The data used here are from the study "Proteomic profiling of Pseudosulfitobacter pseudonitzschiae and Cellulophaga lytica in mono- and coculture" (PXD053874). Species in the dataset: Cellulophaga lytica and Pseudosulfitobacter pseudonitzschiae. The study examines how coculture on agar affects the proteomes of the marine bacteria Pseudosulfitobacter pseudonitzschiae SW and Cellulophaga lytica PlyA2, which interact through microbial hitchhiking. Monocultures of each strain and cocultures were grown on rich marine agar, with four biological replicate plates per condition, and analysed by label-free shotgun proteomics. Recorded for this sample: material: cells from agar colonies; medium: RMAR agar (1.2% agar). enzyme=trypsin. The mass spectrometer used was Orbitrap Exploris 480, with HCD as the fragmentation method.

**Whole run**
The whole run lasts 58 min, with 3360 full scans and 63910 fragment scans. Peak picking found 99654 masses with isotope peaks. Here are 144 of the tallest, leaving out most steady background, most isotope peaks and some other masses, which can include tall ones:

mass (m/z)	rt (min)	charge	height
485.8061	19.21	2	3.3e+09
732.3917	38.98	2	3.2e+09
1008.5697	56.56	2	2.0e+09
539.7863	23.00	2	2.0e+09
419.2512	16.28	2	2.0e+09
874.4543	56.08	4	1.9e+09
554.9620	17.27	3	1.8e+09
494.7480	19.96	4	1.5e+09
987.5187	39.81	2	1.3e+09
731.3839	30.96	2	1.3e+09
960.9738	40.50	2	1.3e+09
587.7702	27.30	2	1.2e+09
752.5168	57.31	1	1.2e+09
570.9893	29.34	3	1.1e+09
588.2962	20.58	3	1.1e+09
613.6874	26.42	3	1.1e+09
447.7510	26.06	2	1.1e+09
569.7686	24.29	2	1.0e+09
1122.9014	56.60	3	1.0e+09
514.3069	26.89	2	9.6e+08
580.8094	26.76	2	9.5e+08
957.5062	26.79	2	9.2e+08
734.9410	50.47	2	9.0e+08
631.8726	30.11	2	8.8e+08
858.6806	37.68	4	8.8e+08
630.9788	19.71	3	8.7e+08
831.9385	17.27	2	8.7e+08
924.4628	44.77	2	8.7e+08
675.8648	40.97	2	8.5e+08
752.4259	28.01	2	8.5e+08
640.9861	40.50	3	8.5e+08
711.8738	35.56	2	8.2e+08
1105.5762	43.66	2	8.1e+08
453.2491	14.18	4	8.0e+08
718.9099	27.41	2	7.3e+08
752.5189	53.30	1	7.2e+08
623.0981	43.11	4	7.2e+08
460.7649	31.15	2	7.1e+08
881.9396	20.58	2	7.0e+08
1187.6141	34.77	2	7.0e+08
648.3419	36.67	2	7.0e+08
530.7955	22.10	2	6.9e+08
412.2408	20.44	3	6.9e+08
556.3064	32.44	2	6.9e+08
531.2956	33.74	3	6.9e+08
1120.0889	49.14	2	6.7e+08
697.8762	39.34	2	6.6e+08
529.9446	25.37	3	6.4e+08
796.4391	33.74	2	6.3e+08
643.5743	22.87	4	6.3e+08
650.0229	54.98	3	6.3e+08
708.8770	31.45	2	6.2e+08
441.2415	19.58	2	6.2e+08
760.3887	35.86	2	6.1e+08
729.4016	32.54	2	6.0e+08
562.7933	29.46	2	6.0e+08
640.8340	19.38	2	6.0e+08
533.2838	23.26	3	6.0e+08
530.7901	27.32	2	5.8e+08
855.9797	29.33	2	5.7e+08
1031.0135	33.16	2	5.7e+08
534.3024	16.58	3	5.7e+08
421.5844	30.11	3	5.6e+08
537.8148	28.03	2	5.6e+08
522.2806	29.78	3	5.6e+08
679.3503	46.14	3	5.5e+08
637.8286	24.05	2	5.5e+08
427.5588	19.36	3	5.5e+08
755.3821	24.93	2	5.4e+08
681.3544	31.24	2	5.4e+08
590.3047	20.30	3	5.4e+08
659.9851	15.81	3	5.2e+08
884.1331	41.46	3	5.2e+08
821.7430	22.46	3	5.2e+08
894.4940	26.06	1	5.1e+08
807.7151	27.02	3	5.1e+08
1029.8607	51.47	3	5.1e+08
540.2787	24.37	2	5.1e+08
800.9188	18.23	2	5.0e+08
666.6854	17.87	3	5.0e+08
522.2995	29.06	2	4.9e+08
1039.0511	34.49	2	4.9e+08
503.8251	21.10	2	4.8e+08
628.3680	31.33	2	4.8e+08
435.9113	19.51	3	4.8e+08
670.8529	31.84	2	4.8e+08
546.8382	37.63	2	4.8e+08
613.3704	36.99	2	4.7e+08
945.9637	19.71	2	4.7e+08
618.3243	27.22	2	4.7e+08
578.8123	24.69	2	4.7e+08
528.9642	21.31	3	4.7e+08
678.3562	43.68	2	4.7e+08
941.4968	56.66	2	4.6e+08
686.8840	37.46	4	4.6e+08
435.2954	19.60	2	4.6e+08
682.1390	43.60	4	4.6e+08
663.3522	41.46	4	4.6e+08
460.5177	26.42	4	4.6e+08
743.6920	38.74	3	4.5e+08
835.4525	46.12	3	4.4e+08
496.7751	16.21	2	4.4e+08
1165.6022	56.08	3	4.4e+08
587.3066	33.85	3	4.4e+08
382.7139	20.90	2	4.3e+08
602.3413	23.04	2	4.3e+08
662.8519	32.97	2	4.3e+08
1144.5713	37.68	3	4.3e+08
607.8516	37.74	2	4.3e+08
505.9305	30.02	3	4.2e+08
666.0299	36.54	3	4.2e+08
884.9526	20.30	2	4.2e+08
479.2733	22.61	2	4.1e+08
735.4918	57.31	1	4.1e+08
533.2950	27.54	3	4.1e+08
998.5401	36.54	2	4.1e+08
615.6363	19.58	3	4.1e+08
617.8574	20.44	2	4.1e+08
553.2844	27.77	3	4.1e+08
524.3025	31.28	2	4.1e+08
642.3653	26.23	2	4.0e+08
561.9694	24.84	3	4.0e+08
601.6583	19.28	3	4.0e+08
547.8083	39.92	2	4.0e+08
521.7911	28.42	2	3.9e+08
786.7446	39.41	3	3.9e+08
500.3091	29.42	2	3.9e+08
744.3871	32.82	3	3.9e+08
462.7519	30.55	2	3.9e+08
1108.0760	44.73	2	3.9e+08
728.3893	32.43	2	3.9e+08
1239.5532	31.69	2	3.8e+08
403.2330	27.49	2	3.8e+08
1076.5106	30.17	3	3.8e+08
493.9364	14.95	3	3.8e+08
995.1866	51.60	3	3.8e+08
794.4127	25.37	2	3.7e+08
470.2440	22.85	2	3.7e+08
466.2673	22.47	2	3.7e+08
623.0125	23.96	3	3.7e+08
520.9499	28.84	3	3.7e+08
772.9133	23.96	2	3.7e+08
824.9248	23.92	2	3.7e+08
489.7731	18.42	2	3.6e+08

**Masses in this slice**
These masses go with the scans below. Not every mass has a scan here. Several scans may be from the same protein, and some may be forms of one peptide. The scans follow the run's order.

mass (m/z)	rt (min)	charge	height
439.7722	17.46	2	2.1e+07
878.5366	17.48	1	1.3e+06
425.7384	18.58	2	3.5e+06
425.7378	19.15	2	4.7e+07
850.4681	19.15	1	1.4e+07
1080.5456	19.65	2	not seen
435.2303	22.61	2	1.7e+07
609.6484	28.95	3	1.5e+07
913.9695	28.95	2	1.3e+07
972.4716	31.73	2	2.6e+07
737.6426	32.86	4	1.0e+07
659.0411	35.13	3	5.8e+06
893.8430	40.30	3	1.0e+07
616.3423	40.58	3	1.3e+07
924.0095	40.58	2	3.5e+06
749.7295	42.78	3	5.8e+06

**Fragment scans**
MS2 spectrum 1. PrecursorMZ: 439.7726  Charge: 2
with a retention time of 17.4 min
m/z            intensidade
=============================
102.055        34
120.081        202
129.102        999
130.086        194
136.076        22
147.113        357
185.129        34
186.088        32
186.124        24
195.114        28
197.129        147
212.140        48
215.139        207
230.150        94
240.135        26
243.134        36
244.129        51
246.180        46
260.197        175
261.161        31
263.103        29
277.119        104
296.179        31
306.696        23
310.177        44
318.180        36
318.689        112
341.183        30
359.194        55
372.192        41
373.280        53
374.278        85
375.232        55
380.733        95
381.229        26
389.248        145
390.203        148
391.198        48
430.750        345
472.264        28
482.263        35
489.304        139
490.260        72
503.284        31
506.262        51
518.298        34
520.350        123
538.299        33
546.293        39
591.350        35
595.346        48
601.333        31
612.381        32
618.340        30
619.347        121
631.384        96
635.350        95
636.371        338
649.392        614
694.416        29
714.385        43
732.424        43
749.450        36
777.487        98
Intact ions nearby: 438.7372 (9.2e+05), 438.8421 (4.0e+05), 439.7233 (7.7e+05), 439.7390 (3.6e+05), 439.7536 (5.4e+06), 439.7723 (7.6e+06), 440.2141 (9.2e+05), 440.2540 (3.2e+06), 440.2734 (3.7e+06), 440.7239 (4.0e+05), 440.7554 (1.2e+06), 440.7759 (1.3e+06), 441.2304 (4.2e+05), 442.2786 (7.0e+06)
Ions assigned: y1 +K = 147.113, y2 +I = 260.197, y3 +I = 373.280, y4 +F = 520.350, y5 +E = 649.392, y6 +K = 777.487, y6(2+) = 389.248, b2 +TK = 230.150, b3 +E = 359.194, b4 +F = 506.262, b5 +I = 619.347, b5(2+) = 310.177, b6 +I = 732.424, y1-H2O = 129.102, y1-NH3 = 130.086, y5-H2O = 631.384, y6-NH3(2+) = 380.733, b2-H2O = 212.140, b3-H2O = 341.183, b5-H2O = 601.333, a5 = 591.350, internal FI = 261.161, internal EF = 277.119, internal EFII = 503.284, internal KEFI = 518.298, imm(E) = 102.055, imm(F) = 120.081
Interpretation: TKEFIIK
Chance of being right: 0.99
Protein: Transcriptional regulator, TetR family (Celly_2651, F0R9X3)
Probably co-isolated: ELFDKVK, 2+, precursor 439.75. Ions: b2 = 243.134, y2 = 246.180, y3 = 374.278, b3 = 390.203, y4 = 489.304, y5 = 636.371

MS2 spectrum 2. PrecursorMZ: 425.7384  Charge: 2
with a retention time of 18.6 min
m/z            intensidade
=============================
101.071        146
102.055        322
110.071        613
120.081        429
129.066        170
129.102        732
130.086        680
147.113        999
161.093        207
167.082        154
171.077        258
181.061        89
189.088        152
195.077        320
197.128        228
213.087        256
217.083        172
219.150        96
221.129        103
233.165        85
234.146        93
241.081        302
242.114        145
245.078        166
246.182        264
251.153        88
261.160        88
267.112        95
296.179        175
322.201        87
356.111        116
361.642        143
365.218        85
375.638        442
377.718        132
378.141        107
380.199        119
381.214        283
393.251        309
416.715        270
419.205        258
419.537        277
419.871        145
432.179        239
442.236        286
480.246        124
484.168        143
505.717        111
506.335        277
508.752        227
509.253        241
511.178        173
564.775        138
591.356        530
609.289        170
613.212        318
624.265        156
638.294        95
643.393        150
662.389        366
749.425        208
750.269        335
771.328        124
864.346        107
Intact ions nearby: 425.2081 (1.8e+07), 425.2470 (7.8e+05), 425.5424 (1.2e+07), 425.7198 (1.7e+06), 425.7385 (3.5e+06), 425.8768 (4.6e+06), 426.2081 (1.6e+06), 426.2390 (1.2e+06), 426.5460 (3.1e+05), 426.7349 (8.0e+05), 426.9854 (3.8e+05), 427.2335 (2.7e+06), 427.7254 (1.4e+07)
Ions assigned: y1 +K = 147.113, y2 +S = 234.146, y3 +F = 381.214, y5 +PI = 591.356, y5(2+) = 296.179, y6 +A = 662.389, y7 +S = 749.425, b2 +TS = 189.088, y1-H2O = 129.102, y1-NH3 = 130.086, b2-H2O = 171.077, b3-H2O = 242.114, a2 = 161.093, imm(F) = 120.081
Interpretation: TSAPIFSK
Chance of being right: 0.99
Protein: Transcriptional regulator, TetR family (Celly_2651, F0R9X3)

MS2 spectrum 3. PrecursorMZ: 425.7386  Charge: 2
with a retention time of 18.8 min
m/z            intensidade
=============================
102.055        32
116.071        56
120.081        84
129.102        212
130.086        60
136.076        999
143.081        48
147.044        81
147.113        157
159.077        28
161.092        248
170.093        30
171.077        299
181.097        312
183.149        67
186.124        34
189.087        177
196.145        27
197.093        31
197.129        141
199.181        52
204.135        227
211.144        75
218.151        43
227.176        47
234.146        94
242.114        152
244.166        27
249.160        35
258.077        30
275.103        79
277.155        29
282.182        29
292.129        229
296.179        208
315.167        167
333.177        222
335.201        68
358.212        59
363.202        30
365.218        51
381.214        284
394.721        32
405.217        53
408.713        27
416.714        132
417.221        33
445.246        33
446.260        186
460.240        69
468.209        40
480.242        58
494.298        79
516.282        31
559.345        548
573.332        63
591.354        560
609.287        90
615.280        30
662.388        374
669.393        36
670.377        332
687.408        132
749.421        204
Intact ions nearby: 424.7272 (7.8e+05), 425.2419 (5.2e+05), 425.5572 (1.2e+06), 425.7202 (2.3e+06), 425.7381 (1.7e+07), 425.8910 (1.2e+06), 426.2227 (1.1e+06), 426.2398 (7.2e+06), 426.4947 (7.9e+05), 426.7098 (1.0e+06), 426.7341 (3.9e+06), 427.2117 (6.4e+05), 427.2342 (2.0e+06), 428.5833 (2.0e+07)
The same precursor as scan 2 and at about the same time. The peaks in common include that scan's b2, y1, y2, y3, y5, y5(2+), y6 and y7.
Ions assigned: y1 +K = 147.113, y2 +S = 234.146, y3 +F = 381.214, y4 +I = 494.298, y5 +P = 591.354, y5(2+) = 296.179, y6 +A = 662.388, y7 +S = 749.421, b2 +TS = 189.087, y1-H2O = 129.102, y1-NH3 = 130.086, y3-H2O = 363.202, b2-H2O = 171.077, b3-H2O = 242.114, a2 = 161.092, parent-NH3(2+) = 417.221, internal API = 282.182, internal PIF = 358.212, internal PIFS = 445.246, imm(F) = 120.081
Interpretation: TSAPIFSK
Chance of being right: 0.99
Protein: Transcriptional regulator, TetR family (Celly_2651, F0R9X3)

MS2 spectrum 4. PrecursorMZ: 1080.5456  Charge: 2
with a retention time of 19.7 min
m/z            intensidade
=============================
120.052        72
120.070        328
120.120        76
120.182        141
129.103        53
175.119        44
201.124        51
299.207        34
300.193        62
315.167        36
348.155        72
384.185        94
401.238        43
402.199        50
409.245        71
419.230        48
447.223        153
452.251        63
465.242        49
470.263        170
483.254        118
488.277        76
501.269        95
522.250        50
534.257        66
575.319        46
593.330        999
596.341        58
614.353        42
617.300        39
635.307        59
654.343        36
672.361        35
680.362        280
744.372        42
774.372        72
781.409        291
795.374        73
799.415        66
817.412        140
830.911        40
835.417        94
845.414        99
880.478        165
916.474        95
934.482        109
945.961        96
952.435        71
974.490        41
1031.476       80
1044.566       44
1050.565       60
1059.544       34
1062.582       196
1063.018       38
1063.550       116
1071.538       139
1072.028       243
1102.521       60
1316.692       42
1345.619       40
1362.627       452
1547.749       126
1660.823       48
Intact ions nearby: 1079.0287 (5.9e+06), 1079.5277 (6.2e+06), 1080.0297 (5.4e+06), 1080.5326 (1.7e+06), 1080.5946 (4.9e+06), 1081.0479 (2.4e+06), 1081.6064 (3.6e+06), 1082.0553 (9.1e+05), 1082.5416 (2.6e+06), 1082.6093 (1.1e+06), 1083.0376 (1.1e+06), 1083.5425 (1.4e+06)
Ions assigned: y1 +R = 175.119, y8 = 774.372, y15 = 1547.749, y16 +L = 1660.823, y16(2+) = 830.911, b7 = 744.372, b8 +T = 845.414, parent-H2O(2+) = 1071.538, parent-NH3(2+) = 1072.028
Interpretation: RGATNLMTGLLEEGAGDLDAR
Chance of being right: 0.60
Protein: Insulinase family protein (JQX14_02455, A0A9Q2NF57, Pseudosulfitobacter pseudonitzschiae), if the peptide is right

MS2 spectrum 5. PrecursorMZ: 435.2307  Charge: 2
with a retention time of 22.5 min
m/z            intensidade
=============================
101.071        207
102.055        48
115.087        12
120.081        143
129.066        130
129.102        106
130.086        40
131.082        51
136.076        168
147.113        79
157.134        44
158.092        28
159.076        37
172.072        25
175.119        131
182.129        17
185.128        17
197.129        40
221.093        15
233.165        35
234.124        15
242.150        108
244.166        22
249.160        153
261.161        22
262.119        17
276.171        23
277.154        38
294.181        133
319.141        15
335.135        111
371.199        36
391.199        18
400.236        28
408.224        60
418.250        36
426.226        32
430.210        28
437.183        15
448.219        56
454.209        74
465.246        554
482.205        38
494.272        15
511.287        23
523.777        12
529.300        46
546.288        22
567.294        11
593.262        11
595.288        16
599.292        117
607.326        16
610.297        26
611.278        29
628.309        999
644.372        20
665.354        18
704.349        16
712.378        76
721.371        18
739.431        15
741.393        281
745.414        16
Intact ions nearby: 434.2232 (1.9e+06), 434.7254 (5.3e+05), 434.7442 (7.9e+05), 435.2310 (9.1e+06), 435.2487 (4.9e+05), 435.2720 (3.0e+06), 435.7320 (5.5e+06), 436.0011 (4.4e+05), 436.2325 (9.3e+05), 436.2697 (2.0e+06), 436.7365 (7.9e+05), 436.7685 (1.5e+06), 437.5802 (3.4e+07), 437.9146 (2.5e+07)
Ions assigned: y1 +K = 147.113, y2 +F = 294.181, y3 +N = 408.224, y4 +G = 465.246, y5 +Y = 628.309, y6 +L = 741.393, y6(2+) = 371.199, b2 +GA = 129.066, b3 +L = 242.150, y1-H2O = 129.102, y1-NH3 = 130.086, y2-H2O = 276.171, y2-NH3 = 277.154, y3-NH3 = 391.199, y4-NH3 = 448.219, y5-NH3 = 611.278, a2 = 101.071, parent-H2O(2+) = 426.226, internal AL-CO = 157.134, internal GN = 172.072, internal AL = 185.128, internal YG = 221.093, internal NF-CO = 234.124, internal NF = 262.119, internal GNF = 319.141, internal YGN = 335.135, internal YGNF = 482.205, imm(F) = 120.081, imm(Y) = 136.076
Interpretation: GALYGNFK
Chance of being right: 0.99
Protein: Transcriptional regulator, TetR family (Celly_2651, F0R9X3)

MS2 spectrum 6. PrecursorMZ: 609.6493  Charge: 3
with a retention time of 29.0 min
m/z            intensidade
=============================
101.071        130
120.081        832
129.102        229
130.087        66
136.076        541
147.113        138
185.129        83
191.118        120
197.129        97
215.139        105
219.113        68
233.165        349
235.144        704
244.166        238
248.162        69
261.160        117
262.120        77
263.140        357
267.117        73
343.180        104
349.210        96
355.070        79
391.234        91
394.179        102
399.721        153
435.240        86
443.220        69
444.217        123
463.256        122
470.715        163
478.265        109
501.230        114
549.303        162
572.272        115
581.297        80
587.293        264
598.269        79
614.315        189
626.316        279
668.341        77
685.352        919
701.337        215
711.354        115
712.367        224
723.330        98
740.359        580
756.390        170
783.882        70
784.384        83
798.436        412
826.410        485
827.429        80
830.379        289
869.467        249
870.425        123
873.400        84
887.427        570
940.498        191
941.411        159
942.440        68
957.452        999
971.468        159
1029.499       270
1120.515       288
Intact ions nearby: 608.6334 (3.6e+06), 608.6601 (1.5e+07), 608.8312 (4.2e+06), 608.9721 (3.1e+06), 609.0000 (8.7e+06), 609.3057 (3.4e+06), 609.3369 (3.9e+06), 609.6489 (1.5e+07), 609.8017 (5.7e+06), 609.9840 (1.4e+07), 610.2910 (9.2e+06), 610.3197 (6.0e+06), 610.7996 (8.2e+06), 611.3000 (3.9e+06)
Ions assigned: y1 +K = 147.113, y2 +T = 248.162, y3 +T = 349.210, y4 +N = 463.256, y5 +Y = 626.316, y6 +N = 740.359, y7 +F = 887.427, y7(2+) = 444.217, y9 +AA = 1029.499, b4 = 501.230, b5 +I = 614.315, b6 +A = 685.352, b6(2+) = 343.180, b7 +L = 798.436, b7(2+) = 399.721, b8 +A = 869.467, b8(2+) = 435.240, y1-H2O = 129.102, y1-NH3 = 130.087, y6-NH3 = 723.330, y14-NH3(2+) = 784.384, internal IA = 185.129, internal AF-CO = 191.118, internal AF = 219.113, internal FN = 262.120, imm(F) = 120.081, imm(Y) = 136.076
Interpretation: NKEEIALAAFNYNTTK
Chance of being right: 0.99
Protein: Transcriptional regulator, TetR family (Celly_2651, F0R9X3)
Probably co-isolated: VYMNYASFPK, 2+, precursor 610.29. Ions: y2 = 244.166, b2 = 263.140, y3 = 391.234, b3 = 394.179, y4 = 478.265, y5 = 549.303, y6 = 712.367, y7 = 826.410, y8 = 957.452, y9 = 1120.515

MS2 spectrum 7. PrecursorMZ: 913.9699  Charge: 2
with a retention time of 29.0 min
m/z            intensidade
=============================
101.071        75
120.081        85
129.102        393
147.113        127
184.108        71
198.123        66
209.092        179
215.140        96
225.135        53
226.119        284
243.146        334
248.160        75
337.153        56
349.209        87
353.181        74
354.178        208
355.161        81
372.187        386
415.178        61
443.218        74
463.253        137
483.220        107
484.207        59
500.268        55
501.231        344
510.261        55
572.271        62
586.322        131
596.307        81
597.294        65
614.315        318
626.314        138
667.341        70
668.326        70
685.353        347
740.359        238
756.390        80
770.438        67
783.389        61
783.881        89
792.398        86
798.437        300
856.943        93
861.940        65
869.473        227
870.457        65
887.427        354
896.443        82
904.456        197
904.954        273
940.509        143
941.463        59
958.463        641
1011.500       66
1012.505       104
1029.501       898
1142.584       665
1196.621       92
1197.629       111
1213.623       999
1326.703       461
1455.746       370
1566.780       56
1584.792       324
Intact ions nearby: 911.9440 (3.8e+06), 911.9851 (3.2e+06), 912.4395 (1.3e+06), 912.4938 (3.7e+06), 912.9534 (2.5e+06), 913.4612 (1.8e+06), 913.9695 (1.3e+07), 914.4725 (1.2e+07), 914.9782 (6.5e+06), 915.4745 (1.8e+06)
The same neutral mass as scan 6, in a different charge state and at about the same time. Recurring here: that scan's y1, y2, y3, y4, y5, y6, y7 and y9.
Ions assigned: y1 +K = 147.113, y2 +T = 248.160, y3 +T = 349.209, y4 +N = 463.253, y5 +Y = 626.314, y6 +N = 740.359, y7 +F = 887.427, y8 +A = 958.463, y9 +A = 1029.501, y10 +L = 1142.584, y11 +A = 1213.623, y12 +I = 1326.703, y13 +E = 1455.746, y14 +E = 1584.792, y15(2+) +K = 856.943, b2 +NK = 243.146, b3 +E = 372.187, b4 +E = 501.231, b5 +I = 614.315, b6 +A = 685.353, b7 +L = 798.437, b8 +A = 869.473, b9 +A = 940.509, y1-H2O = 129.102, y9-H2O = 1011.500, y14-H2O = 1566.780, b2-H2O = 225.135, b2-NH3 = 226.119, b3-H2O = 354.178, b3-NH3 = 355.161, b4-H2O = 483.220, b4-NH3 = 484.207, b5-H2O = 596.307, b5-NH3 = 597.294, b6-H2O = 667.341, b6-NH3 = 668.326, a5 = 586.322, a7 = 770.438, imm(F) = 120.081
Interpretation: NKEEIALAAFNYNTTK
Chance of being right: 0.99
Protein: Transcriptional regulator, TetR family (Celly_2651, F0R9X3)

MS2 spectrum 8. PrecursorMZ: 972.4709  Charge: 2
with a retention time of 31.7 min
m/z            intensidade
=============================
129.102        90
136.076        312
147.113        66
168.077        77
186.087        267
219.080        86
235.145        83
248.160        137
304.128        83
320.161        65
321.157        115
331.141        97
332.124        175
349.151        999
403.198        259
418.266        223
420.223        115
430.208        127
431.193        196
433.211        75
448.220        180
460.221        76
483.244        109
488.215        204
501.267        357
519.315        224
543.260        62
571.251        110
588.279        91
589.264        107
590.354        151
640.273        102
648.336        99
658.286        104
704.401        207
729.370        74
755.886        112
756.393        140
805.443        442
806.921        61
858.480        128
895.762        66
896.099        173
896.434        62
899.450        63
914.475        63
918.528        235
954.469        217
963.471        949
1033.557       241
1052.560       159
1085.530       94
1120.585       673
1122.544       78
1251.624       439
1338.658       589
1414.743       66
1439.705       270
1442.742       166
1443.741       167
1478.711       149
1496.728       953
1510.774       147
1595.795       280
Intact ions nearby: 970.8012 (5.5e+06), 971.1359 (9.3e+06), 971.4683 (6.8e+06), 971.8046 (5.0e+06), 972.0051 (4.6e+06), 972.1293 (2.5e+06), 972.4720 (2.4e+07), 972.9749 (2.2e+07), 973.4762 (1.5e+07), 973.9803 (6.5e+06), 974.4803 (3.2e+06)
Ions assigned: y1 +K = 147.113, y2 +T = 248.160, y4 +GL = 418.266, y5 +T = 519.315, y6 +A = 590.354, y7 +N = 704.401, y8 +T = 805.443, y9 +I = 918.528, y10 +D = 1033.557, y11 +S = 1120.585, y12 +M = 1251.624, y13 +S = 1338.658, y14 +T = 1439.705, y15 +G = 1496.728, y16 +V = 1595.795, b2 +QG = 186.087, b3 +Y = 349.151, b4 +V = 448.220, y1-H2O = 129.102, y15-H2O = 1478.711, b2-H2O = 168.077, b3-H2O = 331.141, b3-NH3 = 332.124, b4-H2O = 430.208, b4-NH3 = 431.193, b5-NH3 = 488.215, b6-H2O = 588.279, b6-NH3 = 589.264, a3 = 321.157, a4 = 420.223, parent-H2O(2+) = 963.471, internal SM = 219.080, internal GYV = 320.161, imm(Y) = 136.076
Interpretation: QGYVGTSMSDITNATGLTK
Chance of being right: 0.99
Protein: Transcriptional regulator, TetR family (Celly_2651, F0R9X3)

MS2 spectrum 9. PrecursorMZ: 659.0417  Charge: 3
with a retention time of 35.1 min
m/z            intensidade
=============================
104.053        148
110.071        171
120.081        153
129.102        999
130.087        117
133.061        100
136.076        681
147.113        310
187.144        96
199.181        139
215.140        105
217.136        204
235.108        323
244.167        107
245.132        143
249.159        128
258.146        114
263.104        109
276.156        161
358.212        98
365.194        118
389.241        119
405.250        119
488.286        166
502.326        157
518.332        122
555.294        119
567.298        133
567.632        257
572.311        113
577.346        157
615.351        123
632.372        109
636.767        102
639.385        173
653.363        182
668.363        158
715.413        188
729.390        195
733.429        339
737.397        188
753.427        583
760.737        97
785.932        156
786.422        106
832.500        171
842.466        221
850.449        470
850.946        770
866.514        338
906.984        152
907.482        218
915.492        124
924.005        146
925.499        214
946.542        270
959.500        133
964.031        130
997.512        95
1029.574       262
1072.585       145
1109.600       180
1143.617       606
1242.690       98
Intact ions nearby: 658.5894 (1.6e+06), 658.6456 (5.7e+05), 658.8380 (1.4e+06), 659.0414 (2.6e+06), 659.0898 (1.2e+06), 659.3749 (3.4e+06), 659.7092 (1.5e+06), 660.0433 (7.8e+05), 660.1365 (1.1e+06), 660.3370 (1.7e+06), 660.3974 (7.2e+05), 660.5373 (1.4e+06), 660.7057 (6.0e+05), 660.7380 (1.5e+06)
Ions assigned: y1 +K = 147.113, y2 +E = 276.156, y3 +I = 389.241, y4 +L = 502.326, y5 +H = 639.385, y6 +N = 753.427, y7 +I = 866.514, y8 +Y = 1029.574, y9 +N = 1143.617, y9(2+) = 572.311, y10 +V = 1242.690, y12(2+) +NT = 729.390, y13(2+) +L = 785.932, y14(2+) +L = 842.466, y15(2+) +Y = 924.005, b3 +KYL = 405.250, b4 +L = 518.332, b5 +N = 632.372, b6 +T = 733.429, b7 +V = 832.500, b8 +N = 946.542, b9 +Y = 1109.600, b9(2+) = 555.294, b12(2+) +INH = 737.397, y1-H2O = 129.102, y1-NH3 = 130.087, y2-H2O = 258.146, y15-NH3(2+) = 915.492, b5-NH3 = 615.351, b6-H2O = 715.413, b6-H2O(2+) = 358.212, parent-NH3(3+) = 653.363, internal INH = 365.194, imm(H) = 110.071, imm(Y) = 136.076
Interpretation: KYLLNTVNYINHLIEK
Chance of being right: 0.99
Protein: Transcriptional regulator, TetR family (Celly_2651, F0R9X3)

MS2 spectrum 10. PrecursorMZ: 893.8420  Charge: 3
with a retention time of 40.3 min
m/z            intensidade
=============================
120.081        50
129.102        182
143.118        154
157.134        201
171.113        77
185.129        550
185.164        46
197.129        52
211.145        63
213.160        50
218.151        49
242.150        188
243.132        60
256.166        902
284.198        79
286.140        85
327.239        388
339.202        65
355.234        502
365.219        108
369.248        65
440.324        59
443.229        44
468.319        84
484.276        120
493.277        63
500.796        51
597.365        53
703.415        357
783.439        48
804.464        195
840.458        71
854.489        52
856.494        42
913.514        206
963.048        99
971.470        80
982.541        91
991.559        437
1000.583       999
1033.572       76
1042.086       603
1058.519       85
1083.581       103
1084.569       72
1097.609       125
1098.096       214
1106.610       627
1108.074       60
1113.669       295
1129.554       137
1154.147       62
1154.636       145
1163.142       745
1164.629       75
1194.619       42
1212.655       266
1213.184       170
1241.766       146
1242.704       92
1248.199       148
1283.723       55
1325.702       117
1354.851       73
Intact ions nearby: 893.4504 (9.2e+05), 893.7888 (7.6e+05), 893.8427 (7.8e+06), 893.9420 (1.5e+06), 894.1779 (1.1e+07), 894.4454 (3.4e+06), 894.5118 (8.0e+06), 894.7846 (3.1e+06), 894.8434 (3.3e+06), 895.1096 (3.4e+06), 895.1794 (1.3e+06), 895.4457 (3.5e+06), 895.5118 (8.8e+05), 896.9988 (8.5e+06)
Ions assigned: y2 +AK = 218.151, y3 +F = 365.219, y4 +Q = 493.277, y6 +PL = 703.415, y7 +T = 804.464, y9 +PV = 1000.583, y9(2+) = 500.796, y10 +L = 1113.669, y11 +K = 1241.766, y12 +L = 1354.851, y15(2+) +NNE = 856.494, y16(2+) +N = 913.514, y17(2+) +V = 963.048, y18(2+) +G = 991.559, y19(2+) +T = 1042.086, y20(2+) +E = 1106.610, y21(2+) +L = 1163.142, y23(2+) +AV = 1248.199, y24(2+) +A = 1283.723, b2 +IA = 185.129, b3 +A = 256.166, b4 +V = 355.234, b5 +L = 468.319, b6 +E = 597.365, y1-H2O = 129.102, y19-NH3(2+) = 1033.572, y20-H2O(2+) = 1097.609, y20-NH3(2+) = 1098.096, y21-H2O(2+) = 1154.147, y21-NH3(2+) = 1154.636, a2 = 157.134, a4 = 327.239, a5 = 440.324, internal AV-CO = 143.118, internal AV = 171.113, internal VL-CO = 185.164, internal PV = 197.129, internal LP = 211.145, internal VL = 213.160, internal LQ = 242.150, internal LE = 243.132, internal AVL = 284.198, internal PLQ = 339.202, imm(F) = 120.081
Interpretation: IAAVLETGVNNNELKLPVTPLQFAK
Chance of being right: 0.99
Protein: Transcriptional regulator, TetR family (Celly_2651, F0R9X3)

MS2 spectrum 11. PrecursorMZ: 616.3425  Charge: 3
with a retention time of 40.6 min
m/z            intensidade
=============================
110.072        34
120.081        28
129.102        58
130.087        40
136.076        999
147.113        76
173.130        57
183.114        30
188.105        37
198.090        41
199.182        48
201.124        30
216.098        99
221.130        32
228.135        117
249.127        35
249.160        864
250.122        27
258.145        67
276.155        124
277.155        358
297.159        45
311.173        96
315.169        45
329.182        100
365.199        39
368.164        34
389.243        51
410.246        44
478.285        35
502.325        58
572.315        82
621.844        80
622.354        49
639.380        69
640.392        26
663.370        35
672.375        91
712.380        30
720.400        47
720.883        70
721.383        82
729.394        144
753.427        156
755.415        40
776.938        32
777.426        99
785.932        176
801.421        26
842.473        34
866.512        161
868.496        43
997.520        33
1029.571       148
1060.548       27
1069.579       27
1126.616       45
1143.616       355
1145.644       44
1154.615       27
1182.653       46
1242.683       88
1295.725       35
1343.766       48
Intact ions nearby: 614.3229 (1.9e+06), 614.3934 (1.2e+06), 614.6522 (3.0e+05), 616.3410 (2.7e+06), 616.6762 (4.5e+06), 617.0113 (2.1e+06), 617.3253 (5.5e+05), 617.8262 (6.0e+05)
Against scan 9, the neutral mass is about 128.10 Da lighter. The peaks in common include scan 9's y7, y8, y9, y9(2+), y10, y12(2+), y13(2+) and y14(2+). Shifted by that mass: that scan's b3 to 277.155 (b2 here).
Ions assigned: y1 +K = 147.113, y2 +E = 276.155, y3 +I = 389.243, y4 +L = 502.325, y5 +H = 639.380, y6 +N = 753.427, y7 +I = 866.512, y8 +Y = 1029.571, y9 +N = 1143.616, y9(2+) = 572.315, y10 +V = 1242.683, y10(2+) = 621.844, y11(2+) +T = 672.375, y12(2+) +N = 729.394, y13(2+) +L = 785.932, y14(2+) +L = 842.473, b2 +YL = 277.155, y1-H2O = 129.102, y1-NH3 = 130.087, y2-H2O = 258.145, y5-NH3 = 622.354, y11-H2O(2+) = 663.370, y13-H2O(2+) = 776.938, b7-NH3 = 801.421, b12-H2O(2+) = 720.883, b12-NH3(2+) = 721.383, b13-H2O(2+) = 777.426, a2 = 249.160, internal TV-CO = 173.130, internal TV-H2O = 183.114, internal NT-CO = 188.105, internal TV = 201.124, internal NT = 216.098, internal LN = 228.135, internal LNT-H2O = 311.173, internal NTV = 315.169, internal LNT = 329.182, imm(H) = 110.072, imm(Y) = 136.076
Interpretation: YLLNTVNYINHLIEK
Chance of being right: 0.99
Protein: Transcriptional regulator, TetR family (Celly_2651, F0R9X3)

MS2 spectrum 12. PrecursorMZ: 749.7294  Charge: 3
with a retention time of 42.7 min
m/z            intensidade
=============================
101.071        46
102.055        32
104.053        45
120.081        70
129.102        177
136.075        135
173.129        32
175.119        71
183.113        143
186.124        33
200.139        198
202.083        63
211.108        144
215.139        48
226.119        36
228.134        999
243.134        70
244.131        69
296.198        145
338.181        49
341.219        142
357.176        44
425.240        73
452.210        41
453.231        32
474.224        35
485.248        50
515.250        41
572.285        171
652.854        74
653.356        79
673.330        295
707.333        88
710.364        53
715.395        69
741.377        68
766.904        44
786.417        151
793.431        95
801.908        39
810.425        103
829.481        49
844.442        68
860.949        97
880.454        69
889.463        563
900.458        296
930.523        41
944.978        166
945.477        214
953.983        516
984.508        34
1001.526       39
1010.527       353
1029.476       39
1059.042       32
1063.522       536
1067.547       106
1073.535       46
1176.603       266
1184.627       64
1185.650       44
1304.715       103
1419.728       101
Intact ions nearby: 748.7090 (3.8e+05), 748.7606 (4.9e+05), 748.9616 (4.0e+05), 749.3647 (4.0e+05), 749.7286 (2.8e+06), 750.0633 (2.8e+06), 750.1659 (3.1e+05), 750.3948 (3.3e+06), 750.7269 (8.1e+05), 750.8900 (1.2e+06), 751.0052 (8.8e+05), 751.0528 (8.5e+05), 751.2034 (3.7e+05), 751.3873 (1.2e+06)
Ions assigned: y1 +R = 175.119, y2 +Y = 338.181, y3 +F = 485.248, y4 +S = 572.285, y5 +T = 673.330, y6 +L = 786.417, y7 +N = 900.458, y8 +Y = 1063.522, y9 +I = 1176.603, y10 +K = 1304.715, y10(2+) = 652.854, y11 +D = 1419.728, y11(2+) = 710.364, y12(2+) +L = 766.904, y13(2+) +S = 810.425, y14(2+) +T = 860.949, y15(2+) +G = 889.463, y16(2+) +E = 953.983, y17(2+) +I = 1010.527, y18(2+) +N = 1067.547, b2 +LN = 228.134, b3 +I = 341.219, y13-NH3(2+) = 801.908, y15-H2O(2+) = 880.454, y16-H2O(2+) = 944.978, y16-NH3(2+) = 945.477, y17-H2O(2+) = 1001.526, y18-NH3(2+) = 1059.042, b2-NH3 = 211.108, b4-NH3 = 453.231, a2 = 200.139, internal LT = 215.139, internal IE = 243.134, internal DK = 244.131, internal NIE = 357.176, imm(E) = 102.055, imm(F) = 120.081, imm(Y) = 136.075, y10(2+) isotope = 653.356
Interpretation: LNIEGTSLDKIYNLTSFYR
Chance of being right: 0.99
Protein: Transcriptional regulator, TetR family (Celly_2651, F0R9X3)

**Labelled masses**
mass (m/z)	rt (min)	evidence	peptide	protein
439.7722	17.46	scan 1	TKEFIIK	Transcriptional regulator, TetR family (F0R9X3)
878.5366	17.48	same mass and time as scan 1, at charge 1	TKEFIIK	Transcriptional regulator, TetR family (F0R9X3)
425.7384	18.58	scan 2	TSAPIFSK	Transcriptional regulator, TetR family (F0R9X3)
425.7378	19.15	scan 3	TSAPIFSK	Transcriptional regulator, TetR family (F0R9X3)
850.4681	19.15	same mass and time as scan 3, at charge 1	TSAPIFSK	Transcriptional regulator, TetR family (F0R9X3)
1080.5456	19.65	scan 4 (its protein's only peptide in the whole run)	RGATNLMTGLLEEGAGDLDAR (uncertain)	Insulinase family protein (A0A9Q2NF57), if the peptide is right (rests on one peptide)
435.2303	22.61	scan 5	GALYGNFK	Transcriptional regulator, TetR family (F0R9X3)
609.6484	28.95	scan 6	NKEEIALAAFNYNTTK	Transcriptional regulator, TetR family (F0R9X3)
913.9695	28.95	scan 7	NKEEIALAAFNYNTTK	Transcriptional regulator, TetR family (F0R9X3)
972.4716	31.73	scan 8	QGYVGTSMSDITNATGLTK	Transcriptional regulator, TetR family (F0R9X3)
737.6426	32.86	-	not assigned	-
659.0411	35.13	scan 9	KYLLNTVNYINHLIEK	Transcriptional regulator, TetR family (F0R9X3)
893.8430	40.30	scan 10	IAAVLETGVNNNELKLPVTPLQFAK	Transcriptional regulator, TetR family (F0R9X3)
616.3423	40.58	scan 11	YLLNTVNYINHLIEK	Transcriptional regulator, TetR family (F0R9X3)
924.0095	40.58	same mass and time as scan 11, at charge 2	YLLNTVNYINHLIEK	Transcriptional regulator, TetR family (F0R9X3)
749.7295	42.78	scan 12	LNIEGTSLDKIYNLTSFYR	Transcriptional regulator, TetR family (F0R9X3)

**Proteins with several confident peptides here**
- Scans 1, 2, 3, 5, 6, 7, 8, 9, 10, 11 and 12: 9 peptides of Transcriptional regulator, TetR family (Celly_2651, F0R9X3). These scans cover residues 8-65, 74-92, 135-159 and 179-194 of its 198 residues.